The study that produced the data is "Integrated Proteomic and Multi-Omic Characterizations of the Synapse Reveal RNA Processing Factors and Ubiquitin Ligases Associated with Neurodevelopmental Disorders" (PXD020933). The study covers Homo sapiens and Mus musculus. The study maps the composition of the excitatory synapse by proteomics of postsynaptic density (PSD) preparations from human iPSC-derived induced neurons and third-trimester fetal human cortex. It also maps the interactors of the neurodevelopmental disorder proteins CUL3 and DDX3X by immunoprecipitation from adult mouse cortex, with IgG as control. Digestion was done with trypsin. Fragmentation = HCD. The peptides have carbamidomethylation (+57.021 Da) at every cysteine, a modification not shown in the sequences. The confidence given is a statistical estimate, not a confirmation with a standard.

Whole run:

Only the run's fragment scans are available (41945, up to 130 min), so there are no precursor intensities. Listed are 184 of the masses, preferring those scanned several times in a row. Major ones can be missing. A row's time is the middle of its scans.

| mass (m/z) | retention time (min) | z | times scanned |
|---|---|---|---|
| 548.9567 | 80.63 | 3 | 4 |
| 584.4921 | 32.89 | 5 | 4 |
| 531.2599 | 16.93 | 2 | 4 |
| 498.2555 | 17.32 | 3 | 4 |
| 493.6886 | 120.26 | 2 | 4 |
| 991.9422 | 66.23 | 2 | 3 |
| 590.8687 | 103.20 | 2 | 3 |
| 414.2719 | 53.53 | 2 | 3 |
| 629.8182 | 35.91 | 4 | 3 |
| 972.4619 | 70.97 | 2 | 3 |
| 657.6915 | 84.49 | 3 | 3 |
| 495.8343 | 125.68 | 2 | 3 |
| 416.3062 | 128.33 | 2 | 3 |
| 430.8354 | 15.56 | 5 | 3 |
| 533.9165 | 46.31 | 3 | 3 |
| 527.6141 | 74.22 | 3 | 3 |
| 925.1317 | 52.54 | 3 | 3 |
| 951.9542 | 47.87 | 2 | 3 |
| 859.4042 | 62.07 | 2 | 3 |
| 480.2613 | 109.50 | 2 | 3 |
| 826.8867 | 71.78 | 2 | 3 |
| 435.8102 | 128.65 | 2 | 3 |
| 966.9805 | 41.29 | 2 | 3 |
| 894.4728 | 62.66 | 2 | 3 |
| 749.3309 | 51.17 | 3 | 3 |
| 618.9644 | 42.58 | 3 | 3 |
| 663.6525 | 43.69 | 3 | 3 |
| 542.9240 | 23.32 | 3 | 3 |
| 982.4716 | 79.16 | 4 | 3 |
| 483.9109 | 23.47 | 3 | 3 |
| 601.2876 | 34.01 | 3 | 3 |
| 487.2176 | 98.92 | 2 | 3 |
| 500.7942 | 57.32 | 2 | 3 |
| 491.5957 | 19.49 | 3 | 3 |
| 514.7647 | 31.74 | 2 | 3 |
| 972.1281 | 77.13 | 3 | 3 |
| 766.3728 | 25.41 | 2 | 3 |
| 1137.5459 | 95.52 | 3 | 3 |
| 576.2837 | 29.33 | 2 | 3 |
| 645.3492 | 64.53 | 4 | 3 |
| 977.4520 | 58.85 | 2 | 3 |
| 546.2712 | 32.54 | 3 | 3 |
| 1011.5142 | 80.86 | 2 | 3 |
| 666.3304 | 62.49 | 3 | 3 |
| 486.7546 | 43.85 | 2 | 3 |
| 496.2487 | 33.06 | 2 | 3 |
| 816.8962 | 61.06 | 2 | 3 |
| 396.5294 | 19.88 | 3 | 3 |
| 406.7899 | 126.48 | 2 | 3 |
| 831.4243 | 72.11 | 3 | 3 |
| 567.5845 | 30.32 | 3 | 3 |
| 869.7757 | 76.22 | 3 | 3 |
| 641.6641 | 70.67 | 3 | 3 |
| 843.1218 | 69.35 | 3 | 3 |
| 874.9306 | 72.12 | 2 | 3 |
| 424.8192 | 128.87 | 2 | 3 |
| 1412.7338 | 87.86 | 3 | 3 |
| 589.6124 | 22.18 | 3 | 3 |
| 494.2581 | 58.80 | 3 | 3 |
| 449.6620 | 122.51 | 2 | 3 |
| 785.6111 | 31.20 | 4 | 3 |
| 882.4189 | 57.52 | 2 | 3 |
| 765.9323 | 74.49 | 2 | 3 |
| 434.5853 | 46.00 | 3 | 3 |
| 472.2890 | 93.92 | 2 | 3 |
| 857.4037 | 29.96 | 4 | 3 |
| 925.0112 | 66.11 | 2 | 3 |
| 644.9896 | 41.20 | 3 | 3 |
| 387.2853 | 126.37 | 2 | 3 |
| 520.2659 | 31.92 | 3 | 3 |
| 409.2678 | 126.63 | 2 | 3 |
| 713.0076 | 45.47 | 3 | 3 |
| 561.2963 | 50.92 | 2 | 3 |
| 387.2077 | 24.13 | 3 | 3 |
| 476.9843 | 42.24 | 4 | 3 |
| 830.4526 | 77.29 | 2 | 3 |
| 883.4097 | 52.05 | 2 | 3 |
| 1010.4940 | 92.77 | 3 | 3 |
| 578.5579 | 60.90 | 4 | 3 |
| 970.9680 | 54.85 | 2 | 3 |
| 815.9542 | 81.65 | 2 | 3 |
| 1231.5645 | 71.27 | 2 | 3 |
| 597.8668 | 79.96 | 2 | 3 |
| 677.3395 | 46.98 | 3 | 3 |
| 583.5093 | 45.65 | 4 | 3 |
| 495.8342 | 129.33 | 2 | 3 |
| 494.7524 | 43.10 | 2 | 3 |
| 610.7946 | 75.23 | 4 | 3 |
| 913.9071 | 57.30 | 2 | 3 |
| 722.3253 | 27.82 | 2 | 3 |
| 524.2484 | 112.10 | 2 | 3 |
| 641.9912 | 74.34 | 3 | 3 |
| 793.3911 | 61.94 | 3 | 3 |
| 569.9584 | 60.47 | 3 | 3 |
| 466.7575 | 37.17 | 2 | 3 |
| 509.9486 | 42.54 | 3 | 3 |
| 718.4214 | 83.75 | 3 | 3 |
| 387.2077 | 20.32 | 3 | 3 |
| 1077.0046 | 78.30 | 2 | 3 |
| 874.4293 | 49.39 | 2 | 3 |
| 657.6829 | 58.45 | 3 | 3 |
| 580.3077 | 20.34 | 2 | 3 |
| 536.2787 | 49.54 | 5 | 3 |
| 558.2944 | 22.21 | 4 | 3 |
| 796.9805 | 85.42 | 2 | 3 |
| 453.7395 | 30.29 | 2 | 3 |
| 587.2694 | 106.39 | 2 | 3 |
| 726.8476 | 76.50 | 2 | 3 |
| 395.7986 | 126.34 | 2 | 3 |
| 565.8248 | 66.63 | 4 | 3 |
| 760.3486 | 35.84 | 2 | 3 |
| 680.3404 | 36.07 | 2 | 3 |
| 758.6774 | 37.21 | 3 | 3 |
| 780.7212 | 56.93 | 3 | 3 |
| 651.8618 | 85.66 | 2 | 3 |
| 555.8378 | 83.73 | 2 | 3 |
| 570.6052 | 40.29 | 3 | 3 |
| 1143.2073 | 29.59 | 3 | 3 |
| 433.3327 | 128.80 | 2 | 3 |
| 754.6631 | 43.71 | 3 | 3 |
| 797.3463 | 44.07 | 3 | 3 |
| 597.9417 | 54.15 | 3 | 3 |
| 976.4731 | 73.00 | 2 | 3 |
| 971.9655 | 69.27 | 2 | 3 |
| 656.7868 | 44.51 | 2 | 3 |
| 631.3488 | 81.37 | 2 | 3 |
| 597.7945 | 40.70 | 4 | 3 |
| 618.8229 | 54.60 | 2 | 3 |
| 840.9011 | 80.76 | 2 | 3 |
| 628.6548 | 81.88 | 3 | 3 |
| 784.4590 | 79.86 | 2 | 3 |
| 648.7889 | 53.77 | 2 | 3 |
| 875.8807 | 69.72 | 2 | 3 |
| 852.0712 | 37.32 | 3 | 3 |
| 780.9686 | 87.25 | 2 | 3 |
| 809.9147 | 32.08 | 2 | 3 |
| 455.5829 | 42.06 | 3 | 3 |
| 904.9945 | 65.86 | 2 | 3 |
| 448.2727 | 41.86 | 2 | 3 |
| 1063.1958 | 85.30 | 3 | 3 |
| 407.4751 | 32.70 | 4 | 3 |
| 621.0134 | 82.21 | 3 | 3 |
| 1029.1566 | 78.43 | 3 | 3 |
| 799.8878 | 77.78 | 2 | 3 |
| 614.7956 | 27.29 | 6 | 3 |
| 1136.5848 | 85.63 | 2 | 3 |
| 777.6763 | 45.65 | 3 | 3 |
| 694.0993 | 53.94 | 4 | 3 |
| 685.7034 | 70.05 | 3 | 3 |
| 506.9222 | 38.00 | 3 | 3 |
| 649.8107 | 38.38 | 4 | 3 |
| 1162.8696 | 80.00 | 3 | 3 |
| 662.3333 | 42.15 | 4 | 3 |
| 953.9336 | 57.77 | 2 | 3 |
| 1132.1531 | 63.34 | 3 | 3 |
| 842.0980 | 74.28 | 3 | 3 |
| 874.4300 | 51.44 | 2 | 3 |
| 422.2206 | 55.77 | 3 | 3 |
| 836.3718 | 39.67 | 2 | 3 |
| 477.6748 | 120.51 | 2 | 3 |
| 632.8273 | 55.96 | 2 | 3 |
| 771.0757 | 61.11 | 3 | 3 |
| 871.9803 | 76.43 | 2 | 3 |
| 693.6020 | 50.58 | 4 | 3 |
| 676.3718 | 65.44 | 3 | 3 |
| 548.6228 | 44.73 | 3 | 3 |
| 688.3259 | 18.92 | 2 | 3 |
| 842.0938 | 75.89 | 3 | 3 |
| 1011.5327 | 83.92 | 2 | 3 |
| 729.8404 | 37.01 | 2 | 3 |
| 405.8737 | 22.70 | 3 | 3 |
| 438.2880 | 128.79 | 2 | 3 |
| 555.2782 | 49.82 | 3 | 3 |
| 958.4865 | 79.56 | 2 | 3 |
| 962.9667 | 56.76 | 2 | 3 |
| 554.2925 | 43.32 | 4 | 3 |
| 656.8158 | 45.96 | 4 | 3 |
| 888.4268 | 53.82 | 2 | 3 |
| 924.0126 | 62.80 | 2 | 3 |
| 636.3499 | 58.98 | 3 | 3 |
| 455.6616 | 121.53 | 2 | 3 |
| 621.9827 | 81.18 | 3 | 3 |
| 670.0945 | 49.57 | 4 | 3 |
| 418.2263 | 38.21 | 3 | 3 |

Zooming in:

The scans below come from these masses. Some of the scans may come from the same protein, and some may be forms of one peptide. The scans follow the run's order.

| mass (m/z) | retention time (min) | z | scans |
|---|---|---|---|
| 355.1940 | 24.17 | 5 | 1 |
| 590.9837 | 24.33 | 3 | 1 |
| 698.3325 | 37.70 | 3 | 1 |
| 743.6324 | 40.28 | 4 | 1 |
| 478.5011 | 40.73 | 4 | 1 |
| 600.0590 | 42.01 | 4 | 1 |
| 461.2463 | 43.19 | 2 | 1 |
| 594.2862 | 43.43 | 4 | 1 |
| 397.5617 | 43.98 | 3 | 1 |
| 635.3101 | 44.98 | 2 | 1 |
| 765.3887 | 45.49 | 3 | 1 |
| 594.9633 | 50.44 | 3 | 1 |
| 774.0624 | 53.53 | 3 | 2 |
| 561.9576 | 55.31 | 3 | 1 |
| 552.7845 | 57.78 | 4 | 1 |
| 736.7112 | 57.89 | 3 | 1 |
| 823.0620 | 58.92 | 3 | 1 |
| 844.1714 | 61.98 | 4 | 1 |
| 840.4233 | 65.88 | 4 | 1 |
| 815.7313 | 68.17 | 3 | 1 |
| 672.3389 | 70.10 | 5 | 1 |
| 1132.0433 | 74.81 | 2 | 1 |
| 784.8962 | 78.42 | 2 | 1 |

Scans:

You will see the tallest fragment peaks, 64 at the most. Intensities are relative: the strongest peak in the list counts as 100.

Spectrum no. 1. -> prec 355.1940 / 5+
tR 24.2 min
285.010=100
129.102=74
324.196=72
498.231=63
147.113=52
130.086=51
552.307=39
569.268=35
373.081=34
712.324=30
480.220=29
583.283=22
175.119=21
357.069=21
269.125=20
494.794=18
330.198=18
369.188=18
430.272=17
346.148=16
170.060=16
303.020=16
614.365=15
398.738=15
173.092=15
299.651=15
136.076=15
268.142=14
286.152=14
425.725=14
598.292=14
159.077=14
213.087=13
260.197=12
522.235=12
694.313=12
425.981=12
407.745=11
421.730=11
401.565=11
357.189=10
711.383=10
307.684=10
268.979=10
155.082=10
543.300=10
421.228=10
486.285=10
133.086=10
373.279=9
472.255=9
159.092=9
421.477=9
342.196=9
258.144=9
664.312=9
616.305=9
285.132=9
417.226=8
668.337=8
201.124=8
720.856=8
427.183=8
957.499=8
Peak assignments: y1-18 at 129.102, internal ERPD at 498.231, y1 at 147.113, y1-17 at 130.086, y9(2+) at 552.307, b5 at 569.268, y8(2+) at 494.794, y8(3+) at 330.198, internal RPD at 369.188, y7(2+) at 430.272, a2 at 173.092, y2 at 260.197, y10(3+) at 401.565, b3 at 357.189, y9-18(2+) at 543.300, y8-17(2+) at 486.285, y3 at 373.279, y12(3+) at 472.255, b6 at 668.337, internal PDVD at 427.183
First choice: AERPDVDEKRSDLLK selected as M+1 (confident)
Source protein: Cytoplasmic dynein 1 heavy chain 1 (DYNC1H1, Q14204)

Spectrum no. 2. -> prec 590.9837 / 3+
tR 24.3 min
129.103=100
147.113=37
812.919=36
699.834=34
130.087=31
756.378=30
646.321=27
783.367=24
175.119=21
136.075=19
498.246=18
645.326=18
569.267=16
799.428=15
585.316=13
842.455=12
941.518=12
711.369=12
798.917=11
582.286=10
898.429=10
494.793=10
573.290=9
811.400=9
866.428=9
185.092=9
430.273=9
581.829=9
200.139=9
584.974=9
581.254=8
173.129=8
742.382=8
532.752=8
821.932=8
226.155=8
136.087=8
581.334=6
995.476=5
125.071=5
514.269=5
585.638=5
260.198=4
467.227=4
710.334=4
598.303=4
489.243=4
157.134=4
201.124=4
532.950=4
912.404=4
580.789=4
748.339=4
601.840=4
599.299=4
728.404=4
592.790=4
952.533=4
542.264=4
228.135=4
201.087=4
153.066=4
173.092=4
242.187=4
Peak assignments: y1-18 at 129.103, y1 at 147.113, b14(2+) at 812.919, b12(2+) at 699.834, y1-17 at 130.087, b13(2+) at 756.378, b7 at 783.367, b5 at 569.267, y8(2+) at 494.793, y7(2+) at 430.273, parent-18(3+) at 584.974, y2 at 260.198, b8 at 912.404, y10(2+) at 601.840, b2 at 201.087, a2 at 173.092, y2-18 at 242.187
First choice: AERPDVDEKRSDLLK (confident)
Source protein: Cytoplasmic dynein 1 heavy chain 1 (DYNC1H1, Q14204)

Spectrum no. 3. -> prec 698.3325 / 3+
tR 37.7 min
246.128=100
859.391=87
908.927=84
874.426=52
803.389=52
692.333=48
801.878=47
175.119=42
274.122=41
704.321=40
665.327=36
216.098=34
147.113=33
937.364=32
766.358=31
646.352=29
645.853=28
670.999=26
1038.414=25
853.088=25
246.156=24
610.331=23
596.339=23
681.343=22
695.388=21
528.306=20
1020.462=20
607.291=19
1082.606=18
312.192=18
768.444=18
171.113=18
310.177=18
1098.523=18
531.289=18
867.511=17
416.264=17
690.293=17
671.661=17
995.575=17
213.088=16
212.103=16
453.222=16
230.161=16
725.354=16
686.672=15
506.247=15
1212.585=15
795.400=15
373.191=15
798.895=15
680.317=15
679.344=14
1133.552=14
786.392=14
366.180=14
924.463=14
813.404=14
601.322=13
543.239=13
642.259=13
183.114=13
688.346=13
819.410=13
Peak assignments: parent-18(3+) at 692.333, y1 at 147.113, y5 at 681.343, y8 at 1020.462, y2 at 310.177, y7(2+) at 453.222, b8-18 at 795.400, y9 at 1133.552, b8 at 813.404
First choice: EGAQKEGLM[+15.9949]LDSHEELYK (fairly confident)
Source protein: Cytoplasmic dynein 1 heavy chain 1 (DYNC1H1, Q14204)
Looks chimeric with: LRGIEQAVQSHAVAEEEAR [z=3] - y1 at 175.119, y2 at 246.156, y6 at 704.321, y7 at 803.389, y8 at 874.426, y10 at 1098.523

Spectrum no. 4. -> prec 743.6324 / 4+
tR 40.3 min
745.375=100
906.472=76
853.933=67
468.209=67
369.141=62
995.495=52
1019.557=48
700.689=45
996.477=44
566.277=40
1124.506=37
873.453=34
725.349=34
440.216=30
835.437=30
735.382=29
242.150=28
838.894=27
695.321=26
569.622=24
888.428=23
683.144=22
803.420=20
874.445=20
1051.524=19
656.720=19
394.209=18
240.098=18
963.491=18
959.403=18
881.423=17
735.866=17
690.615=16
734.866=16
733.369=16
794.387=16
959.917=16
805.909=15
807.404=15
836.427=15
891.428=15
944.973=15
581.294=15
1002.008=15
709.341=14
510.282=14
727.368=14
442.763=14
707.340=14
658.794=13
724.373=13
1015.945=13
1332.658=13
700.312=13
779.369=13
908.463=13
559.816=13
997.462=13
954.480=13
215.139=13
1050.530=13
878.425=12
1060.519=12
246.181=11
Peak assignments: y8 at 906.472, y9 at 1019.557, y7 at 835.437, b21(3+) at 836.427, y9(2+) at 510.282, y10(2+) at 559.816, y2 at 246.181
First choice: VM[+15.9949]SQEIQEQLHKQQEVIADKQMSVK selected as M+1 (leaning)
Source protein: Cytoplasmic dynein 1 heavy chain 1 (DYNC1H1, Q14204), if the peptide is right

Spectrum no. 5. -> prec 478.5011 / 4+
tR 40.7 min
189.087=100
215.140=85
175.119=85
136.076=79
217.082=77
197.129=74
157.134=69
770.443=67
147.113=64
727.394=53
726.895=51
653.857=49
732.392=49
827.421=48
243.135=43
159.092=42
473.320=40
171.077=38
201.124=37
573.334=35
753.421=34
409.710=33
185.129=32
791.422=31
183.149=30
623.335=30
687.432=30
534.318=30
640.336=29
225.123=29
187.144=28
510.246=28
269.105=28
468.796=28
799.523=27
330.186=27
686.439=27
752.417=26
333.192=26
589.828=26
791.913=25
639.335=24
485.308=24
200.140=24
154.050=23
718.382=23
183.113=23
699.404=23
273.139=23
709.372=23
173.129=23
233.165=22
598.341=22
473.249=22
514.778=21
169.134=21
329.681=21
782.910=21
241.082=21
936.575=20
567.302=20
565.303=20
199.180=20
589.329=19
Peak assignments: a2 at 189.087, b2 at 217.082, y1 at 147.113, y12(2+) isotope at 727.394, y12(2+) at 726.895, y11-17(2+) at 653.857, y4 at 473.320, y13(2+) at 791.422, y9(2+) at 534.318, y8(2+) at 468.796, y7 at 799.523, y6 at 686.439, y10-17(2+) at 589.828, y3-17(2+) at 200.140, y12-17(2+) at 718.382, y10(2+) at 598.341, y13-17(2+) at 782.910, y8 at 936.575
First choice: SELEEQQMHLNVGLRK (confident)
Source protein: Cytoplasmic dynein 1 heavy chain 1 (DYNC1H1, Q14204)

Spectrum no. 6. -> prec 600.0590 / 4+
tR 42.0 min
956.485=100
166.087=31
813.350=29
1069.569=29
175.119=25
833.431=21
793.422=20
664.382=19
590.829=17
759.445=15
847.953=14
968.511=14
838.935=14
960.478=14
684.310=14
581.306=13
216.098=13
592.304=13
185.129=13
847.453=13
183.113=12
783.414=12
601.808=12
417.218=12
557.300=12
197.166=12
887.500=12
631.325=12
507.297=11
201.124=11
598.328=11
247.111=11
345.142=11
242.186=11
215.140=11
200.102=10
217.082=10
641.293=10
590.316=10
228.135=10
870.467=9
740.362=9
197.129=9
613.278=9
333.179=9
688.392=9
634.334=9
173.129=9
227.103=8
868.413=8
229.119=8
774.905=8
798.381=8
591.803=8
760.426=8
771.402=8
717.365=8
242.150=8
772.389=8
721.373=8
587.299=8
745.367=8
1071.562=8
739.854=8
Peak assignments: y14(2+) isotope at 847.953, y16(2+) at 968.511, y14-17(2+) at 838.935, y14(2+) at 847.453, b2-64 at 183.113, y13(2+) at 783.414, y10(2+) at 598.328, b2 at 247.111, y3 at 333.179, y13-17(2+) at 774.905, b13(2+) at 798.381
First choice: VM[+15.9949]SQEIQEQLHKQQEVIADK (fairly confident)
Source protein: Cytoplasmic dynein 1 heavy chain 1 (DYNC1H1, Q14204)

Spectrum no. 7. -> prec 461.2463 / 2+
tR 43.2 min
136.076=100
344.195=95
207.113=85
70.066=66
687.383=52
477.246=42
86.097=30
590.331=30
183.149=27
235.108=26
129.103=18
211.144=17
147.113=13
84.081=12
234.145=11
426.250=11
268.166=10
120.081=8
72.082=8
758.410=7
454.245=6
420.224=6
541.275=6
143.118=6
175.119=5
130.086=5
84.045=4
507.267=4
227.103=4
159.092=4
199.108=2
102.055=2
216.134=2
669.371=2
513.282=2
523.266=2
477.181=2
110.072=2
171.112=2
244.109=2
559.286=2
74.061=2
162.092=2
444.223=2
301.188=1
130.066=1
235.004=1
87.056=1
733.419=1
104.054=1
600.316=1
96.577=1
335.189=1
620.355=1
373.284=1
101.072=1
Peak assignments: immonium Y at 136.076, y6(2+) at 344.195, a2 at 207.113, immonium P at 70.066, y6 at 687.383, y4 at 477.246, immonium L/I at 86.097, y5 at 590.331, internal PL-28 at 183.149, b2 at 235.108, y1-18 at 129.103, internal PL at 211.144, y1 at 147.113, immonium K-17 at 84.081, y2 at 234.145, internal PLG at 268.166, internal PLGW at 454.245, y3 at 420.224, internal PLGWS at 541.275, internal LG-28 at 143.118, y1-17 at 130.086, immonium W at 159.092, y2-18 at 216.134, y6-18 at 669.371, internal LG at 171.112, internal GW at 244.109, internal LGWS at 444.223, y6-18(2+) at 335.189
First choice: YAPLGWSK (confident)
Source protein: Cytoplasmic dynein 1 heavy chain 1 (DYNC1H1, Q14204)

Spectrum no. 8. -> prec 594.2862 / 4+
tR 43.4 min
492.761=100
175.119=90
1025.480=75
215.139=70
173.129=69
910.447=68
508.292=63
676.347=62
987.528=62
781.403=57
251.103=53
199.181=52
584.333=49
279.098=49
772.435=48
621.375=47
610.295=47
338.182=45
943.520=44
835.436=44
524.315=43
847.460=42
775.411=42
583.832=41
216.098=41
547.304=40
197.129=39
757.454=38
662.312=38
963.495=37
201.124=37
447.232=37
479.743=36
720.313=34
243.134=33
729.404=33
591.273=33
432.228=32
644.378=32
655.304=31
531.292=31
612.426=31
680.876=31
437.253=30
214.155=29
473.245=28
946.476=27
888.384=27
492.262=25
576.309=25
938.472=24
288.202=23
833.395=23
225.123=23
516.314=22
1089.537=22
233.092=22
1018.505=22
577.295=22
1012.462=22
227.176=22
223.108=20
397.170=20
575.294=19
Peak assignments: y1 at 175.119, a2 at 215.139, y5 at 676.347, y6 at 775.411, y4 at 547.304, b2 at 243.134, y2 at 288.202, b2-18 at 225.123, y9 at 1089.537, y8 at 1018.505
First choice: LEDDAKDNQQKANEVEQMIR (fairly confident)
Source protein: Cytoplasmic dynein 1 heavy chain 1 (DYNC1H1, Q14204)

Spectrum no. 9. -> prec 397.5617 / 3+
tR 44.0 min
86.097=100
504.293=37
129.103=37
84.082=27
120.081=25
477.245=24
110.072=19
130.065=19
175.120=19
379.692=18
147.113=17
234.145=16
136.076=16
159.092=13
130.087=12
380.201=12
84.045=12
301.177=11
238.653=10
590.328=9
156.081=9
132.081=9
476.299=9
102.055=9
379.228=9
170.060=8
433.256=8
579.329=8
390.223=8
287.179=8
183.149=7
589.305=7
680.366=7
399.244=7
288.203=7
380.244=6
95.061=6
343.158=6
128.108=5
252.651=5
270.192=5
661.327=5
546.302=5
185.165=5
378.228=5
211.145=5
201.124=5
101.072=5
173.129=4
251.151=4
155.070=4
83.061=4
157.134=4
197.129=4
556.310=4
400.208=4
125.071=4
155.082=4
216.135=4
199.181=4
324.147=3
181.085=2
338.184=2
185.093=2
Relative to scan 7, the neutral mass is about 269.19 Da heavier. Recurring here: scan 7's y1, y2, y4 and y5. Moved by the same mass: scan 7's b2 to 504.293 (b4 here).
Peak assignments: immonium L/I at 86.097, b4 at 504.293, y1-18 at 129.103, immonium K-17 at 84.082, y4 at 477.245, y1 at 147.113, y2 at 234.145, immonium Y at 136.076, immonium W at 159.092, y1-17 at 130.087, b5(2+) at 301.177, y5 at 590.328, a4 at 476.299, b3 at 433.256, b4(2+) at 252.651, b2 at 270.192, y2-18 at 216.135
First choice: LRYAPLGWSK (confident)
Source protein: Cytoplasmic dynein 1 heavy chain 1 (DYNC1H1, Q14204)

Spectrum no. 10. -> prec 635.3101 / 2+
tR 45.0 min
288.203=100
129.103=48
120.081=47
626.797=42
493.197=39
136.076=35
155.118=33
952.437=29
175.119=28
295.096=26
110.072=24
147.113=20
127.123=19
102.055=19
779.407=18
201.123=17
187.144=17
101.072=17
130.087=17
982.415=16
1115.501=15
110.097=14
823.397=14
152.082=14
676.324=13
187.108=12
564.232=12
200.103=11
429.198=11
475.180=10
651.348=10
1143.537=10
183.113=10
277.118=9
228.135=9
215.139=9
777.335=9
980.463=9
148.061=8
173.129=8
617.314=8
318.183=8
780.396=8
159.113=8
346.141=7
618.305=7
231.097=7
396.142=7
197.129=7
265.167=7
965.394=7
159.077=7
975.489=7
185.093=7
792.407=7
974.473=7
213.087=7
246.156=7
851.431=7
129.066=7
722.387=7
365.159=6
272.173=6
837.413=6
Peak assignments: y2 at 288.203, immonium F at 120.081, parent-17(2+) at 626.797, immonium Y at 136.076, b1 at 155.118, y8 at 952.437, y1 at 175.119, a1 at 127.123, immonium E at 102.055, b8 at 982.415, y9 at 1115.501, y7 at 823.397, y6 at 676.324, internal EF at 277.118, b2 at 318.183, b8-17 at 965.394
First choice: [+26.0157]-KYEFGESDLR (fairly confident)
Source protein: Cytoplasmic dynein 1 heavy chain 1 (DYNC1H1, Q14204)

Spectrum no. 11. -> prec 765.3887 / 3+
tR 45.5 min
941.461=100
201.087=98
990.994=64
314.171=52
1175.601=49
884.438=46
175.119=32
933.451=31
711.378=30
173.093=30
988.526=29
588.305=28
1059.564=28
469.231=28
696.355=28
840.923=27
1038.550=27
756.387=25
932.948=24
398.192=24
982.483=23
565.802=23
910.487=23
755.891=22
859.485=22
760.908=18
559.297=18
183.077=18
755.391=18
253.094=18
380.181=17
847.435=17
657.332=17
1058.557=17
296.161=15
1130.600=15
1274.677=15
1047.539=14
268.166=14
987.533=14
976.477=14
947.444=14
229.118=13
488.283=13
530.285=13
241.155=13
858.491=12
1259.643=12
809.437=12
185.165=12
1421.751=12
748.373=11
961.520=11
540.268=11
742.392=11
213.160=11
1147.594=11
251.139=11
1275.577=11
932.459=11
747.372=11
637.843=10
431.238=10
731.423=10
Peak assignments: y16(2+) at 941.461, b2 at 201.087, y17(2+) at 990.994, b3 at 314.171, y10 at 1175.601, y15(2+) at 884.438, y1 at 175.119, y16-17(2+) isotope at 933.451, y12(2+) at 711.378, a2 at 173.093, y10(2+) at 588.305, y6 at 696.355, y14(2+) at 840.923, y9 at 1038.550, y16-17(2+) at 932.948, y17-17(2+) at 982.483, y8 at 910.487, y13(2+) at 760.908, y5 at 559.297, b2-18 at 183.077, b3-18 at 296.161, y11 at 1274.677, y18(2+) at 1047.539, y7 at 809.437, internal IV-28 at 185.165, y12 at 1421.751, internal IV at 213.160, b16(2+) at 932.459, y11(2+) at 637.843, y4 at 431.238
First choice: EAIVNSCVFVHQTLHQANAR (confident)
Source protein: Cytoplasmic dynein 1 heavy chain 1 (DYNC1H1, Q14204)

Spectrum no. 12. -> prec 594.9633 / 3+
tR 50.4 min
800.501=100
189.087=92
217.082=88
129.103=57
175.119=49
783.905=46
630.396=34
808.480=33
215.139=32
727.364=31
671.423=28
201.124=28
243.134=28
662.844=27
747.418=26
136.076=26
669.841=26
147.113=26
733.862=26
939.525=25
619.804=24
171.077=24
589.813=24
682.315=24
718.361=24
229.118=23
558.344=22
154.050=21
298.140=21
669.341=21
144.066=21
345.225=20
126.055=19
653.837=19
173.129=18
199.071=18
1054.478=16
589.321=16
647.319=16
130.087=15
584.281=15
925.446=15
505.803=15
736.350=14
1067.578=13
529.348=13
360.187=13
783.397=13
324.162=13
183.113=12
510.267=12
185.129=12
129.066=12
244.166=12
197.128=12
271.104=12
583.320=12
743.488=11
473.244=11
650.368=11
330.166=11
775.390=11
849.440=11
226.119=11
Against scan 5, the neutral mass is about 128.11 Da lighter. Recurring here: scan 5's b2. Moved by the same mass, divided by the ion's charge: scan 5's y7 to 671.423 (y6 here), y8 to 808.480 (y7 here), y12(2+) to 662.844 (y11(2+) here), y13(2+) to 727.364 (y12(2+) here).
Peak assignments: a2 at 189.087, b2 at 217.082, y1 at 175.119, y13(2+) at 783.905, y7 at 808.480, y12(2+) at 727.364, y6 at 671.423, y11(2+) at 662.844, y8 at 939.525, y10-17(2+) at 589.813, y12-18(2+) at 718.361, y3 at 345.225, y11-18(2+) at 653.837, b2-18 at 199.071, y9 at 1067.578, b3 at 330.166, y13-17(2+) at 775.390
First choice: SELEEQQMHLNVGLR (fairly confident)
Source protein: Cytoplasmic dynein 1 heavy chain 1 (DYNC1H1, Q14204)

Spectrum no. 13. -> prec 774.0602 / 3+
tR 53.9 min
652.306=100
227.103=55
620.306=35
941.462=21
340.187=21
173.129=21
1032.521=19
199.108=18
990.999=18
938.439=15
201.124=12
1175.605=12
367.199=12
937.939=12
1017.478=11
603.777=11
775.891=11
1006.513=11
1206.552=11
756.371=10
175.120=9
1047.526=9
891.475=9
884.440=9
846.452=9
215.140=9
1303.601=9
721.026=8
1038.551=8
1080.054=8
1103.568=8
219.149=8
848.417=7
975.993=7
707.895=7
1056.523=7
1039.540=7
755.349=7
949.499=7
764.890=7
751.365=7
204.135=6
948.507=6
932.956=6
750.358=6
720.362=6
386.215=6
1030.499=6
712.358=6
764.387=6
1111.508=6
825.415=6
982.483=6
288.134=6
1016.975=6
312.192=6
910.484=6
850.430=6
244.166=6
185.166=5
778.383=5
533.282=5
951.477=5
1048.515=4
Peak assignments: b2 at 227.103, y16(2+) at 941.462, b3 at 340.187, a2 at 199.108, y17(2+) at 990.999, y10 at 1175.605, b13(2+) at 756.371, y1 at 175.120, y15(2+) at 884.440, y9 at 1038.551, y16-17(2+) at 932.956, y17-17(2+) at 982.483, a3 at 312.192, y8 at 910.484
First choice: [+26.0157]-EAIVNSCVFVHQTLHQANAR (tentative)
Source protein: Cytoplasmic dynein 1 heavy chain 1 (DYNC1H1, Q14204), if the peptide is right

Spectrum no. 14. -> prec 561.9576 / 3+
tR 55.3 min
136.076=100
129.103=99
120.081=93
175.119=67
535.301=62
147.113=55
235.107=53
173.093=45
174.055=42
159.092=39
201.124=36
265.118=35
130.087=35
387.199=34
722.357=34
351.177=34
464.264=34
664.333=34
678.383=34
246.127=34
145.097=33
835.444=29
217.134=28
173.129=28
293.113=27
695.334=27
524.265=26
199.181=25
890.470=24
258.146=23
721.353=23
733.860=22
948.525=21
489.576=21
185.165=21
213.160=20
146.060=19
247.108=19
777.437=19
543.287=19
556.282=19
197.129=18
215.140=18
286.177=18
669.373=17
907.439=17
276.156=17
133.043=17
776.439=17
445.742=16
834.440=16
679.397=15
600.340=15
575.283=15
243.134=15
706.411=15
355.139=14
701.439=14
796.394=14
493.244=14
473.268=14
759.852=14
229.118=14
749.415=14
Peak assignments: y1-18 at 129.103, b5 at 535.301, y1 at 147.113, immonium W at 159.092, y1-17 at 130.087, b3 at 351.177, b4 at 464.264, y5 at 664.333, y2-18 at 258.146, y9-64(2+) at 543.287, parent-17(3+) at 556.282, b8 at 907.439, y2 at 276.156, y9(2+) at 575.283
First choice: NVHLAPGW[+31.9898]LM[+15.9949]QLEK (leaning)
Source protein: Cytoplasmic dynein 1 heavy chain 1 (DYNC1H1, Q14204), if the peptide is right

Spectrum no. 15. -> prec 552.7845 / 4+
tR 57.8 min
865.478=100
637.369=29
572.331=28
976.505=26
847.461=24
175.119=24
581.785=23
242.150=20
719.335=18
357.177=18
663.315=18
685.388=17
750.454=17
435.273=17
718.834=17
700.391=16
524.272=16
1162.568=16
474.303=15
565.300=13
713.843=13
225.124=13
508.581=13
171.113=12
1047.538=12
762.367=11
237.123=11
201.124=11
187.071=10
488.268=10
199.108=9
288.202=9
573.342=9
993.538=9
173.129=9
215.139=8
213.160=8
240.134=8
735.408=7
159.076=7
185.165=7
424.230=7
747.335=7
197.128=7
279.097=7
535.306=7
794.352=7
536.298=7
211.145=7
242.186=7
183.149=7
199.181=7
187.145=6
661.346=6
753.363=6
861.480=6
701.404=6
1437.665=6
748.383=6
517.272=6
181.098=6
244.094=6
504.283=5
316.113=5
Peak assignments: b9-18 at 865.478, y4 at 572.331, y7 at 976.505, y6 at 847.461, y1 at 175.119, y9(2+) at 581.785, y10(2+) at 663.315, b7 at 685.388, y3 at 435.273, y5 at 700.391, y8(2+) at 524.272, y9 at 1162.568, y11(2+) at 713.843, y12(3+) at 508.581, internal PT-28 at 171.113, y8 at 1047.538, y12(2+) at 762.367, internal TV at 201.124, internal GE at 187.071, internal PT at 199.108, y2 at 288.202, internal TV-28 at 173.129, internal GT at 159.076, y6(2+) at 424.230, internal YD at 279.097, b2 at 242.186, y12-18(2+) at 753.363, internal PT-18 at 181.098, internal DAE at 316.113
First choice: LKGTVGEPTYDAEFQHFLR (confident)
Source protein: Cytoplasmic dynein 1 heavy chain 1 (DYNC1H1, Q14204)

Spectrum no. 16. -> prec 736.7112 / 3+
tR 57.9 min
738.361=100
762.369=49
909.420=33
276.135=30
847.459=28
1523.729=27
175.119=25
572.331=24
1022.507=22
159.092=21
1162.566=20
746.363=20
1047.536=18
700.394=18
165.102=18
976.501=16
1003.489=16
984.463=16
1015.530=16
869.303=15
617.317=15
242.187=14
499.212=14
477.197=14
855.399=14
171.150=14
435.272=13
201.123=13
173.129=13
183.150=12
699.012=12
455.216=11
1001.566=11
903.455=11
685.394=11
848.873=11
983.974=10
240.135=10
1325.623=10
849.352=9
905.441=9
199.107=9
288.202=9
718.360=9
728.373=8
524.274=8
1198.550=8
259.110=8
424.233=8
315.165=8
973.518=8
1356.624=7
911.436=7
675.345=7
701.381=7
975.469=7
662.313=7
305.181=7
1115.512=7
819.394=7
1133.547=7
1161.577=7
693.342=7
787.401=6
The same neutral mass as scan 15, at another charge and at about the same time. Recurring here: scan 15's y5, y6, y6(2+), y7, y8, y8(2+), y9 and y12(2+).
Peak assignments: y12(2+) at 762.369, y6 at 847.459, y12 at 1523.729, y1 at 175.119, y4 at 572.331, y9 at 1162.566, y8 at 1047.536, y5 at 700.394, y7 at 976.501, b2 at 242.187, internal PTYD at 477.197, y14(2+) at 855.399, y3 at 435.272, y18(3+) at 699.012, b7 at 685.394, y17(2+) at 983.974, y10 at 1325.623, y2 at 288.202, y8(2+) at 524.274, y6(2+) at 424.233, internal GTVG at 315.165, b11 at 1161.577
First choice: LKGTVGEPTYDAEFQHFLR (confident)
Source protein: Cytoplasmic dynein 1 heavy chain 1 (DYNC1H1, Q14204)

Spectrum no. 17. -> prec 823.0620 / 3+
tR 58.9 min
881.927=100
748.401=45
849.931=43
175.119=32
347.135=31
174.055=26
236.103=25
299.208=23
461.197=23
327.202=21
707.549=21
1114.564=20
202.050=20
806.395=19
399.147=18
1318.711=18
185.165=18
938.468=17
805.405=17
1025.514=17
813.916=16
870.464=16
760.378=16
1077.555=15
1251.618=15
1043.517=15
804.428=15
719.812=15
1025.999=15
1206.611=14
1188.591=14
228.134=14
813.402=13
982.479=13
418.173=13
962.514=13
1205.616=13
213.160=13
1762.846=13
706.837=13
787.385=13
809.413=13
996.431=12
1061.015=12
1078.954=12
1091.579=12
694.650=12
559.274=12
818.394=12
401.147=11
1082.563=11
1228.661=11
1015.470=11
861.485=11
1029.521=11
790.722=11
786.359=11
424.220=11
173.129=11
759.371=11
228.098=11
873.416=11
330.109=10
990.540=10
Peak assignments: y15(2+) at 881.927, y15-64(2+) at 849.931, y1 at 175.119, b2 at 347.135, y16(2+) at 938.468, y18(2+) at 1025.514, y10 at 1251.618, b3 at 418.173, y15 at 1762.846, y19(2+) at 1061.015, y9 at 1091.579, b3-17 at 401.147, b8 at 873.416, b2-17 at 330.109, y8 at 990.540
First choice: W[+31.9898]QASSLPADDLCTENAIM[+15.9949]LKR (fairly confident)
Source protein: Cytoplasmic dynein 1 heavy chain 1 (DYNC1H1, Q14204)

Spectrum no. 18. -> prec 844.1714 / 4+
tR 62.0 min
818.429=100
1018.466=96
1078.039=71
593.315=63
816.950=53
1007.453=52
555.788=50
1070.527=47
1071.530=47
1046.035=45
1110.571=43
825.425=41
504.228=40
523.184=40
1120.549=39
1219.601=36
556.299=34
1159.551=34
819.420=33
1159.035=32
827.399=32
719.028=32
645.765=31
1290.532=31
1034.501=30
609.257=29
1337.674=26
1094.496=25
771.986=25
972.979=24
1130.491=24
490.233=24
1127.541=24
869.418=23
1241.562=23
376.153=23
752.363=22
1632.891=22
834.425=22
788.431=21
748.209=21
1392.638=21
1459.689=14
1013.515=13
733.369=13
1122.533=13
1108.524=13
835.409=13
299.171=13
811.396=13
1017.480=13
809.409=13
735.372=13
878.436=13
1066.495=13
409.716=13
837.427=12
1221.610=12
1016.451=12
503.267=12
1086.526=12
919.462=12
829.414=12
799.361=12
Peak assignments: y7 at 818.429, y18(2+) at 1078.039, y5 at 593.315, y14(2+) at 816.950, b8 at 1007.453, y18-64(2+) at 1046.035, b8(2+) at 504.228, internal PDYM[+15.9949] at 523.184, b9 at 1120.549, b10 at 1219.601, y18(3+) at 719.028, b3 at 376.153, y14 at 1632.891, y7(2+) at 409.716
First choice: M[+15.9949]DLEKPNYIVPDYM[+15.9949]PVVYDKLPQPPSHR (fairly confident)
Source protein: Cytoplasmic dynein 1 heavy chain 1 (DYNC1H1, Q14204)

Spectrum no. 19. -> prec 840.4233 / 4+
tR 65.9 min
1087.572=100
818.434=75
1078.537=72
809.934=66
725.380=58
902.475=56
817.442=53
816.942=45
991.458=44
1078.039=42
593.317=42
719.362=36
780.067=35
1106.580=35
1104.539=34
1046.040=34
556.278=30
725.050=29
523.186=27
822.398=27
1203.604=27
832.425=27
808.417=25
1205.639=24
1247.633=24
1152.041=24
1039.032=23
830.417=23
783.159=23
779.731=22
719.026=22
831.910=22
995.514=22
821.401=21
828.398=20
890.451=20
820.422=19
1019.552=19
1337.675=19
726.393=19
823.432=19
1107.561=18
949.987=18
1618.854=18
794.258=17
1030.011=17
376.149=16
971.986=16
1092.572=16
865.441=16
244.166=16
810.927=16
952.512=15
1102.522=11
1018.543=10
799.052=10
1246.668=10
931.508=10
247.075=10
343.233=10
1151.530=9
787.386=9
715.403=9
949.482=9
Peak assignments: y7 at 818.434, y18(2+) isotope at 1078.537, y14(2+) isotope at 817.442, y14(2+) at 816.942, b8 at 991.458, y18(2+) at 1078.039, y5 at 593.317, y18(3+) isotope at 719.362, b9 at 1104.539, y18-64(2+) at 1046.040, internal PDYM[+15.9949] at 523.186, b10 at 1203.604, y18(3+) at 719.026, b7 at 828.398, y15(2+) at 890.451, y11 at 1337.675, internal PDY at 376.149, y16(2+) at 971.986, y8 at 931.508, b2 at 247.075
First choice: MDLEKPNYIVPDYM[+15.9949]PVVYDKLPQPPSHR selected as M+1 (fairly confident)
Source protein: Cytoplasmic dynein 1 heavy chain 1 (DYNC1H1, Q14204)

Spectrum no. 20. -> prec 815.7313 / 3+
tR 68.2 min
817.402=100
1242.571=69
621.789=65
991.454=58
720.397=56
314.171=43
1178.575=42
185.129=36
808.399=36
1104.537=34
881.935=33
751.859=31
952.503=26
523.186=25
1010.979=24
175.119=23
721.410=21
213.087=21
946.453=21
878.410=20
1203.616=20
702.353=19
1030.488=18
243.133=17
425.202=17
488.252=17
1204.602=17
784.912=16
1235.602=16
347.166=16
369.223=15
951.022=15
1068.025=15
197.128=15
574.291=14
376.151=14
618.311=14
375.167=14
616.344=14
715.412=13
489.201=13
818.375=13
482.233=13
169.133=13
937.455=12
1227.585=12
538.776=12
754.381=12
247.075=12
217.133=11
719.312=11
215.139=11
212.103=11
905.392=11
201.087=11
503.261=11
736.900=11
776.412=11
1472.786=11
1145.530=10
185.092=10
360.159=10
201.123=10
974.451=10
Peak assignments: y10 at 1242.571, y10(2+) at 621.789, b8 at 991.454, y6 at 720.397, y10-64 at 1178.575, b9 at 1104.537, internal PDYM[+15.9949] at 523.186, b10 at 1203.616, y8 at 1030.488, y3 at 425.202, internal PNYI at 488.252, internal PVVYD at 574.291, internal PDY at 376.151, internal PNY at 375.167, b4 at 489.201, b2 at 247.075, internal KPNY at 503.261, b3 at 360.159
First choice: MDLEKPNYIVPDYM[+15.9949]PVVYDK (confident)
Source protein: Cytoplasmic dynein 1 heavy chain 1 (DYNC1H1, Q14204)

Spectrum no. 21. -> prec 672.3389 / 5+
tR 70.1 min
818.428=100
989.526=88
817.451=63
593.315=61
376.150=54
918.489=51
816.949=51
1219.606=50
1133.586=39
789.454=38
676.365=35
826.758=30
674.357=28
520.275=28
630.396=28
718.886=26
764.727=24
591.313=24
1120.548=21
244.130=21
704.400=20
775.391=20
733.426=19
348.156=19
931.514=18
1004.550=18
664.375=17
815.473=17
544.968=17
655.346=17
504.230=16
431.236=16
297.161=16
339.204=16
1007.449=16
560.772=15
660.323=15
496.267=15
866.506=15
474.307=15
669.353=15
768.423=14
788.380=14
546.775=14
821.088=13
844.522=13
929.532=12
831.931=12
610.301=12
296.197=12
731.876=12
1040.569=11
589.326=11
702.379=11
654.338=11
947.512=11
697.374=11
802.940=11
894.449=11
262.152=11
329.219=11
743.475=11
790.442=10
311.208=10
Relative to scan 18, the neutral mass is about 16.00 Da lighter. Shared peaks include scan 18's b3, b8, b8(2+), b9, b10, y5, y7 and y14(2+).
Peak assignments: y7 at 818.428, y14(2+) isotope at 817.451, y5 at 593.315, b3 at 376.150, y14(2+) at 816.949, b10 at 1219.606, internal YDKL at 520.275, y12(2+) at 718.886, b9 at 1120.548, a3 at 348.156, y8 at 931.514, y14(3+) at 544.968, b8(2+) at 504.230, y5(2+) at 297.161, internal LPQ at 339.204, b8 at 1007.449, b9(2+) at 560.772, y4 at 496.267, y11(2+) at 669.353, y13(2+) at 768.423, b10(2+) at 610.301, internal PVV at 296.197, internal PVVYDK at 702.379
First choice: M[+15.9949]DLEKPNYIVPDYMPVVYDKLPQPPSHR (fairly confident)
Source protein: Cytoplasmic dynein 1 heavy chain 1 (DYNC1H1, Q14204)

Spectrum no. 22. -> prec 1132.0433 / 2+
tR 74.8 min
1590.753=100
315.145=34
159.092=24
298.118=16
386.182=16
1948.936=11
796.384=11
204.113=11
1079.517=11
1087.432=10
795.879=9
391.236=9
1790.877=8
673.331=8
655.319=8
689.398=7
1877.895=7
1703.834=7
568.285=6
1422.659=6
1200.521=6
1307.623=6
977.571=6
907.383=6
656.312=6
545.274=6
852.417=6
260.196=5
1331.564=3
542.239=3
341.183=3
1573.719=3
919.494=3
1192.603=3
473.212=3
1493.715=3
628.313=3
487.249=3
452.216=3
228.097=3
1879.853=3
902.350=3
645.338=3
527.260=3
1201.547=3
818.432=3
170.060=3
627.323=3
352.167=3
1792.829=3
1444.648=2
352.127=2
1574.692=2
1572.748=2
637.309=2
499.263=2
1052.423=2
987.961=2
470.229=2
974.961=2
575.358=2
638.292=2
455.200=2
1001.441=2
Peak assignments: y14 at 1590.753, b2 at 315.145, immonium W at 159.092, b2-17 at 298.118, b3 at 386.182, y18 at 1948.936, y14(2+) isotope at 796.384, y9 at 1079.517, y14(2+) at 795.879, y3 at 391.236, y16 at 1790.877, b6 at 673.331, b6-18 at 655.319, y6 at 689.398, y17 at 1877.895, y15 at 1703.834, y12 at 1422.659, y11 at 1307.623, b6-17 at 656.312, y15(2+) at 852.417, y2 at 260.196, b5-18 at 542.239, y14-17 at 1573.719, y8 at 919.494, y10 at 1192.603, b4 at 473.212, y13 at 1493.715, a6 at 645.338, y7 at 818.432, b14 at 1574.692, y14-18 at 1572.748, y18(2+) at 974.961, y5 at 575.358, b4-18 at 455.200
First choice: WQASSLPADDLCTENAIMLK (confident)
Source protein: Cytoplasmic dynein 1 heavy chain 1 (DYNC1H1, Q14204)

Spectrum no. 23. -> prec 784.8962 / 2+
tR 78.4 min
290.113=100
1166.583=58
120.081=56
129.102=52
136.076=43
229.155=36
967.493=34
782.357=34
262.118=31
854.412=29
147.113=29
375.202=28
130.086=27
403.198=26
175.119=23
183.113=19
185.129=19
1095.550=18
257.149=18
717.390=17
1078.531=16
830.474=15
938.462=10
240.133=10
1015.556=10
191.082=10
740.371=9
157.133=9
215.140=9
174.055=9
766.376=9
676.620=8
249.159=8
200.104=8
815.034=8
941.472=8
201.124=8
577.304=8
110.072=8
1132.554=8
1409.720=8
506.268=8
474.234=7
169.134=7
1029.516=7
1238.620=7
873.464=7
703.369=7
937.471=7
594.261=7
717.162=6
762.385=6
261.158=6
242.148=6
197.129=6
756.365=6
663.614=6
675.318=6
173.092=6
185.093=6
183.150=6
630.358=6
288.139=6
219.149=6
Peak assignments: b2 at 290.113, y10 at 1166.583, y1-18 at 129.102, immonium Y at 136.076, y8 at 967.493, a2 at 262.118, y7 at 854.412, y1 at 147.113, a3 at 375.202, y1-17 at 130.086, b3 at 403.198, internal AI at 185.129, y9 at 1095.550, y9-17 at 1078.531, a1 at 191.082, y6 at 740.371, internal AI-28 at 157.133, internal AQ at 200.104, y5 at 577.304, y4 at 506.268, b4 at 474.234, internal QL at 242.148
First choice: W[+31.9898]AIAQLNYADMLK (fairly confident)
Source protein: Cytoplasmic dynein 1 heavy chain 1 (DYNC1H1, Q14204)

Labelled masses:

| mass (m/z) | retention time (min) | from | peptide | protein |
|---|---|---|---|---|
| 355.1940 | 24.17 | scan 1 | AERPDVDEKRSDLLK selected as M+1 | DYNC1H1 |
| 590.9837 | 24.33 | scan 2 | AERPDVDEKRSDLLK | DYNC1H1 |
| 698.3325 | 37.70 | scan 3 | EGAQKEGLM[+15.9949]LDSHEELYK | DYNC1H1 |
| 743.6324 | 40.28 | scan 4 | VM[+15.9949]SQEIQEQLHKQQEVIADKQMSVK selected as M+1 (uncertain) | DYNC1H1, if the peptide is right |
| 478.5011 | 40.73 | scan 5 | SELEEQQMHLNVGLRK | DYNC1H1 |
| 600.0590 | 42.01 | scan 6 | VM[+15.9949]SQEIQEQLHKQQEVIADK | DYNC1H1 |
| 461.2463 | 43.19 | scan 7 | YAPLGWSK | DYNC1H1 |
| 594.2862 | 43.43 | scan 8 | LEDDAKDNQQKANEVEQMIR | DYNC1H1 |
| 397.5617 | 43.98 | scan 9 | LRYAPLGWSK | DYNC1H1 |
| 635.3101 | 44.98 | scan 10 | [+26.0157]-KYEFGESDLR | DYNC1H1 |
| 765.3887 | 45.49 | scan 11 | EAIVNSCVFVHQTLHQANAR | DYNC1H1 |
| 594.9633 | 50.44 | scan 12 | SELEEQQMHLNVGLR | DYNC1H1 |
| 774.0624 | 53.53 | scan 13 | [+26.0157]-EAIVNSCVFVHQTLHQANAR (only a guess) | DYNC1H1, if the peptide is right |
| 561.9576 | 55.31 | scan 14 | NVHLAPGW[+31.9898]LM[+15.9949]QLEK (uncertain) | DYNC1H1, if the peptide is right |
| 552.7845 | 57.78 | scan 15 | LKGTVGEPTYDAEFQHFLR | DYNC1H1 |
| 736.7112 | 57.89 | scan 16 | LKGTVGEPTYDAEFQHFLR | DYNC1H1 |
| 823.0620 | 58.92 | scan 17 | W[+31.9898]QASSLPADDLCTENAIM[+15.9949]LKR | DYNC1H1 |
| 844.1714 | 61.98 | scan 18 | M[+15.9949]DLEKPNYIVPDYM[+15.9949]PVVYDKLPQPPSHR | DYNC1H1 |
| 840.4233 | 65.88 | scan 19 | MDLEKPNYIVPDYM[+15.9949]PVVYDKLPQPPSHR selected as M+1 | DYNC1H1 |
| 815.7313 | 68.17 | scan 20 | MDLEKPNYIVPDYM[+15.9949]PVVYDK | DYNC1H1 |
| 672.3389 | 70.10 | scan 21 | M[+15.9949]DLEKPNYIVPDYMPVVYDKLPQPPSHR | DYNC1H1 |
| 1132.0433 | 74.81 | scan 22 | WQASSLPADDLCTENAIMLK | DYNC1H1 |
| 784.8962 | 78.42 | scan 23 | W[+31.9898]AIAQLNYADMLK | DYNC1H1 |

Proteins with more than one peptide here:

- Scans 1, 2, 3, 5, 6, 7, 8, 9, 10, 11, 12, 15, 16, 17, 18, 19, 20, 21, 22 and 23: 16 peptides of Cytoplasmic dynein 1 heavy chain 1 (DYNC1H1, Q14204). These scans cover residues 3035-3052, 3113-3160, 3192-3207, 3255-3274, 3395-3407, 3419-3438, 3562-3582, 3719-3733, 3892-3910 and 4194-4213 of its 4646 residues. Scans 4, 13 and 14 may belong here too.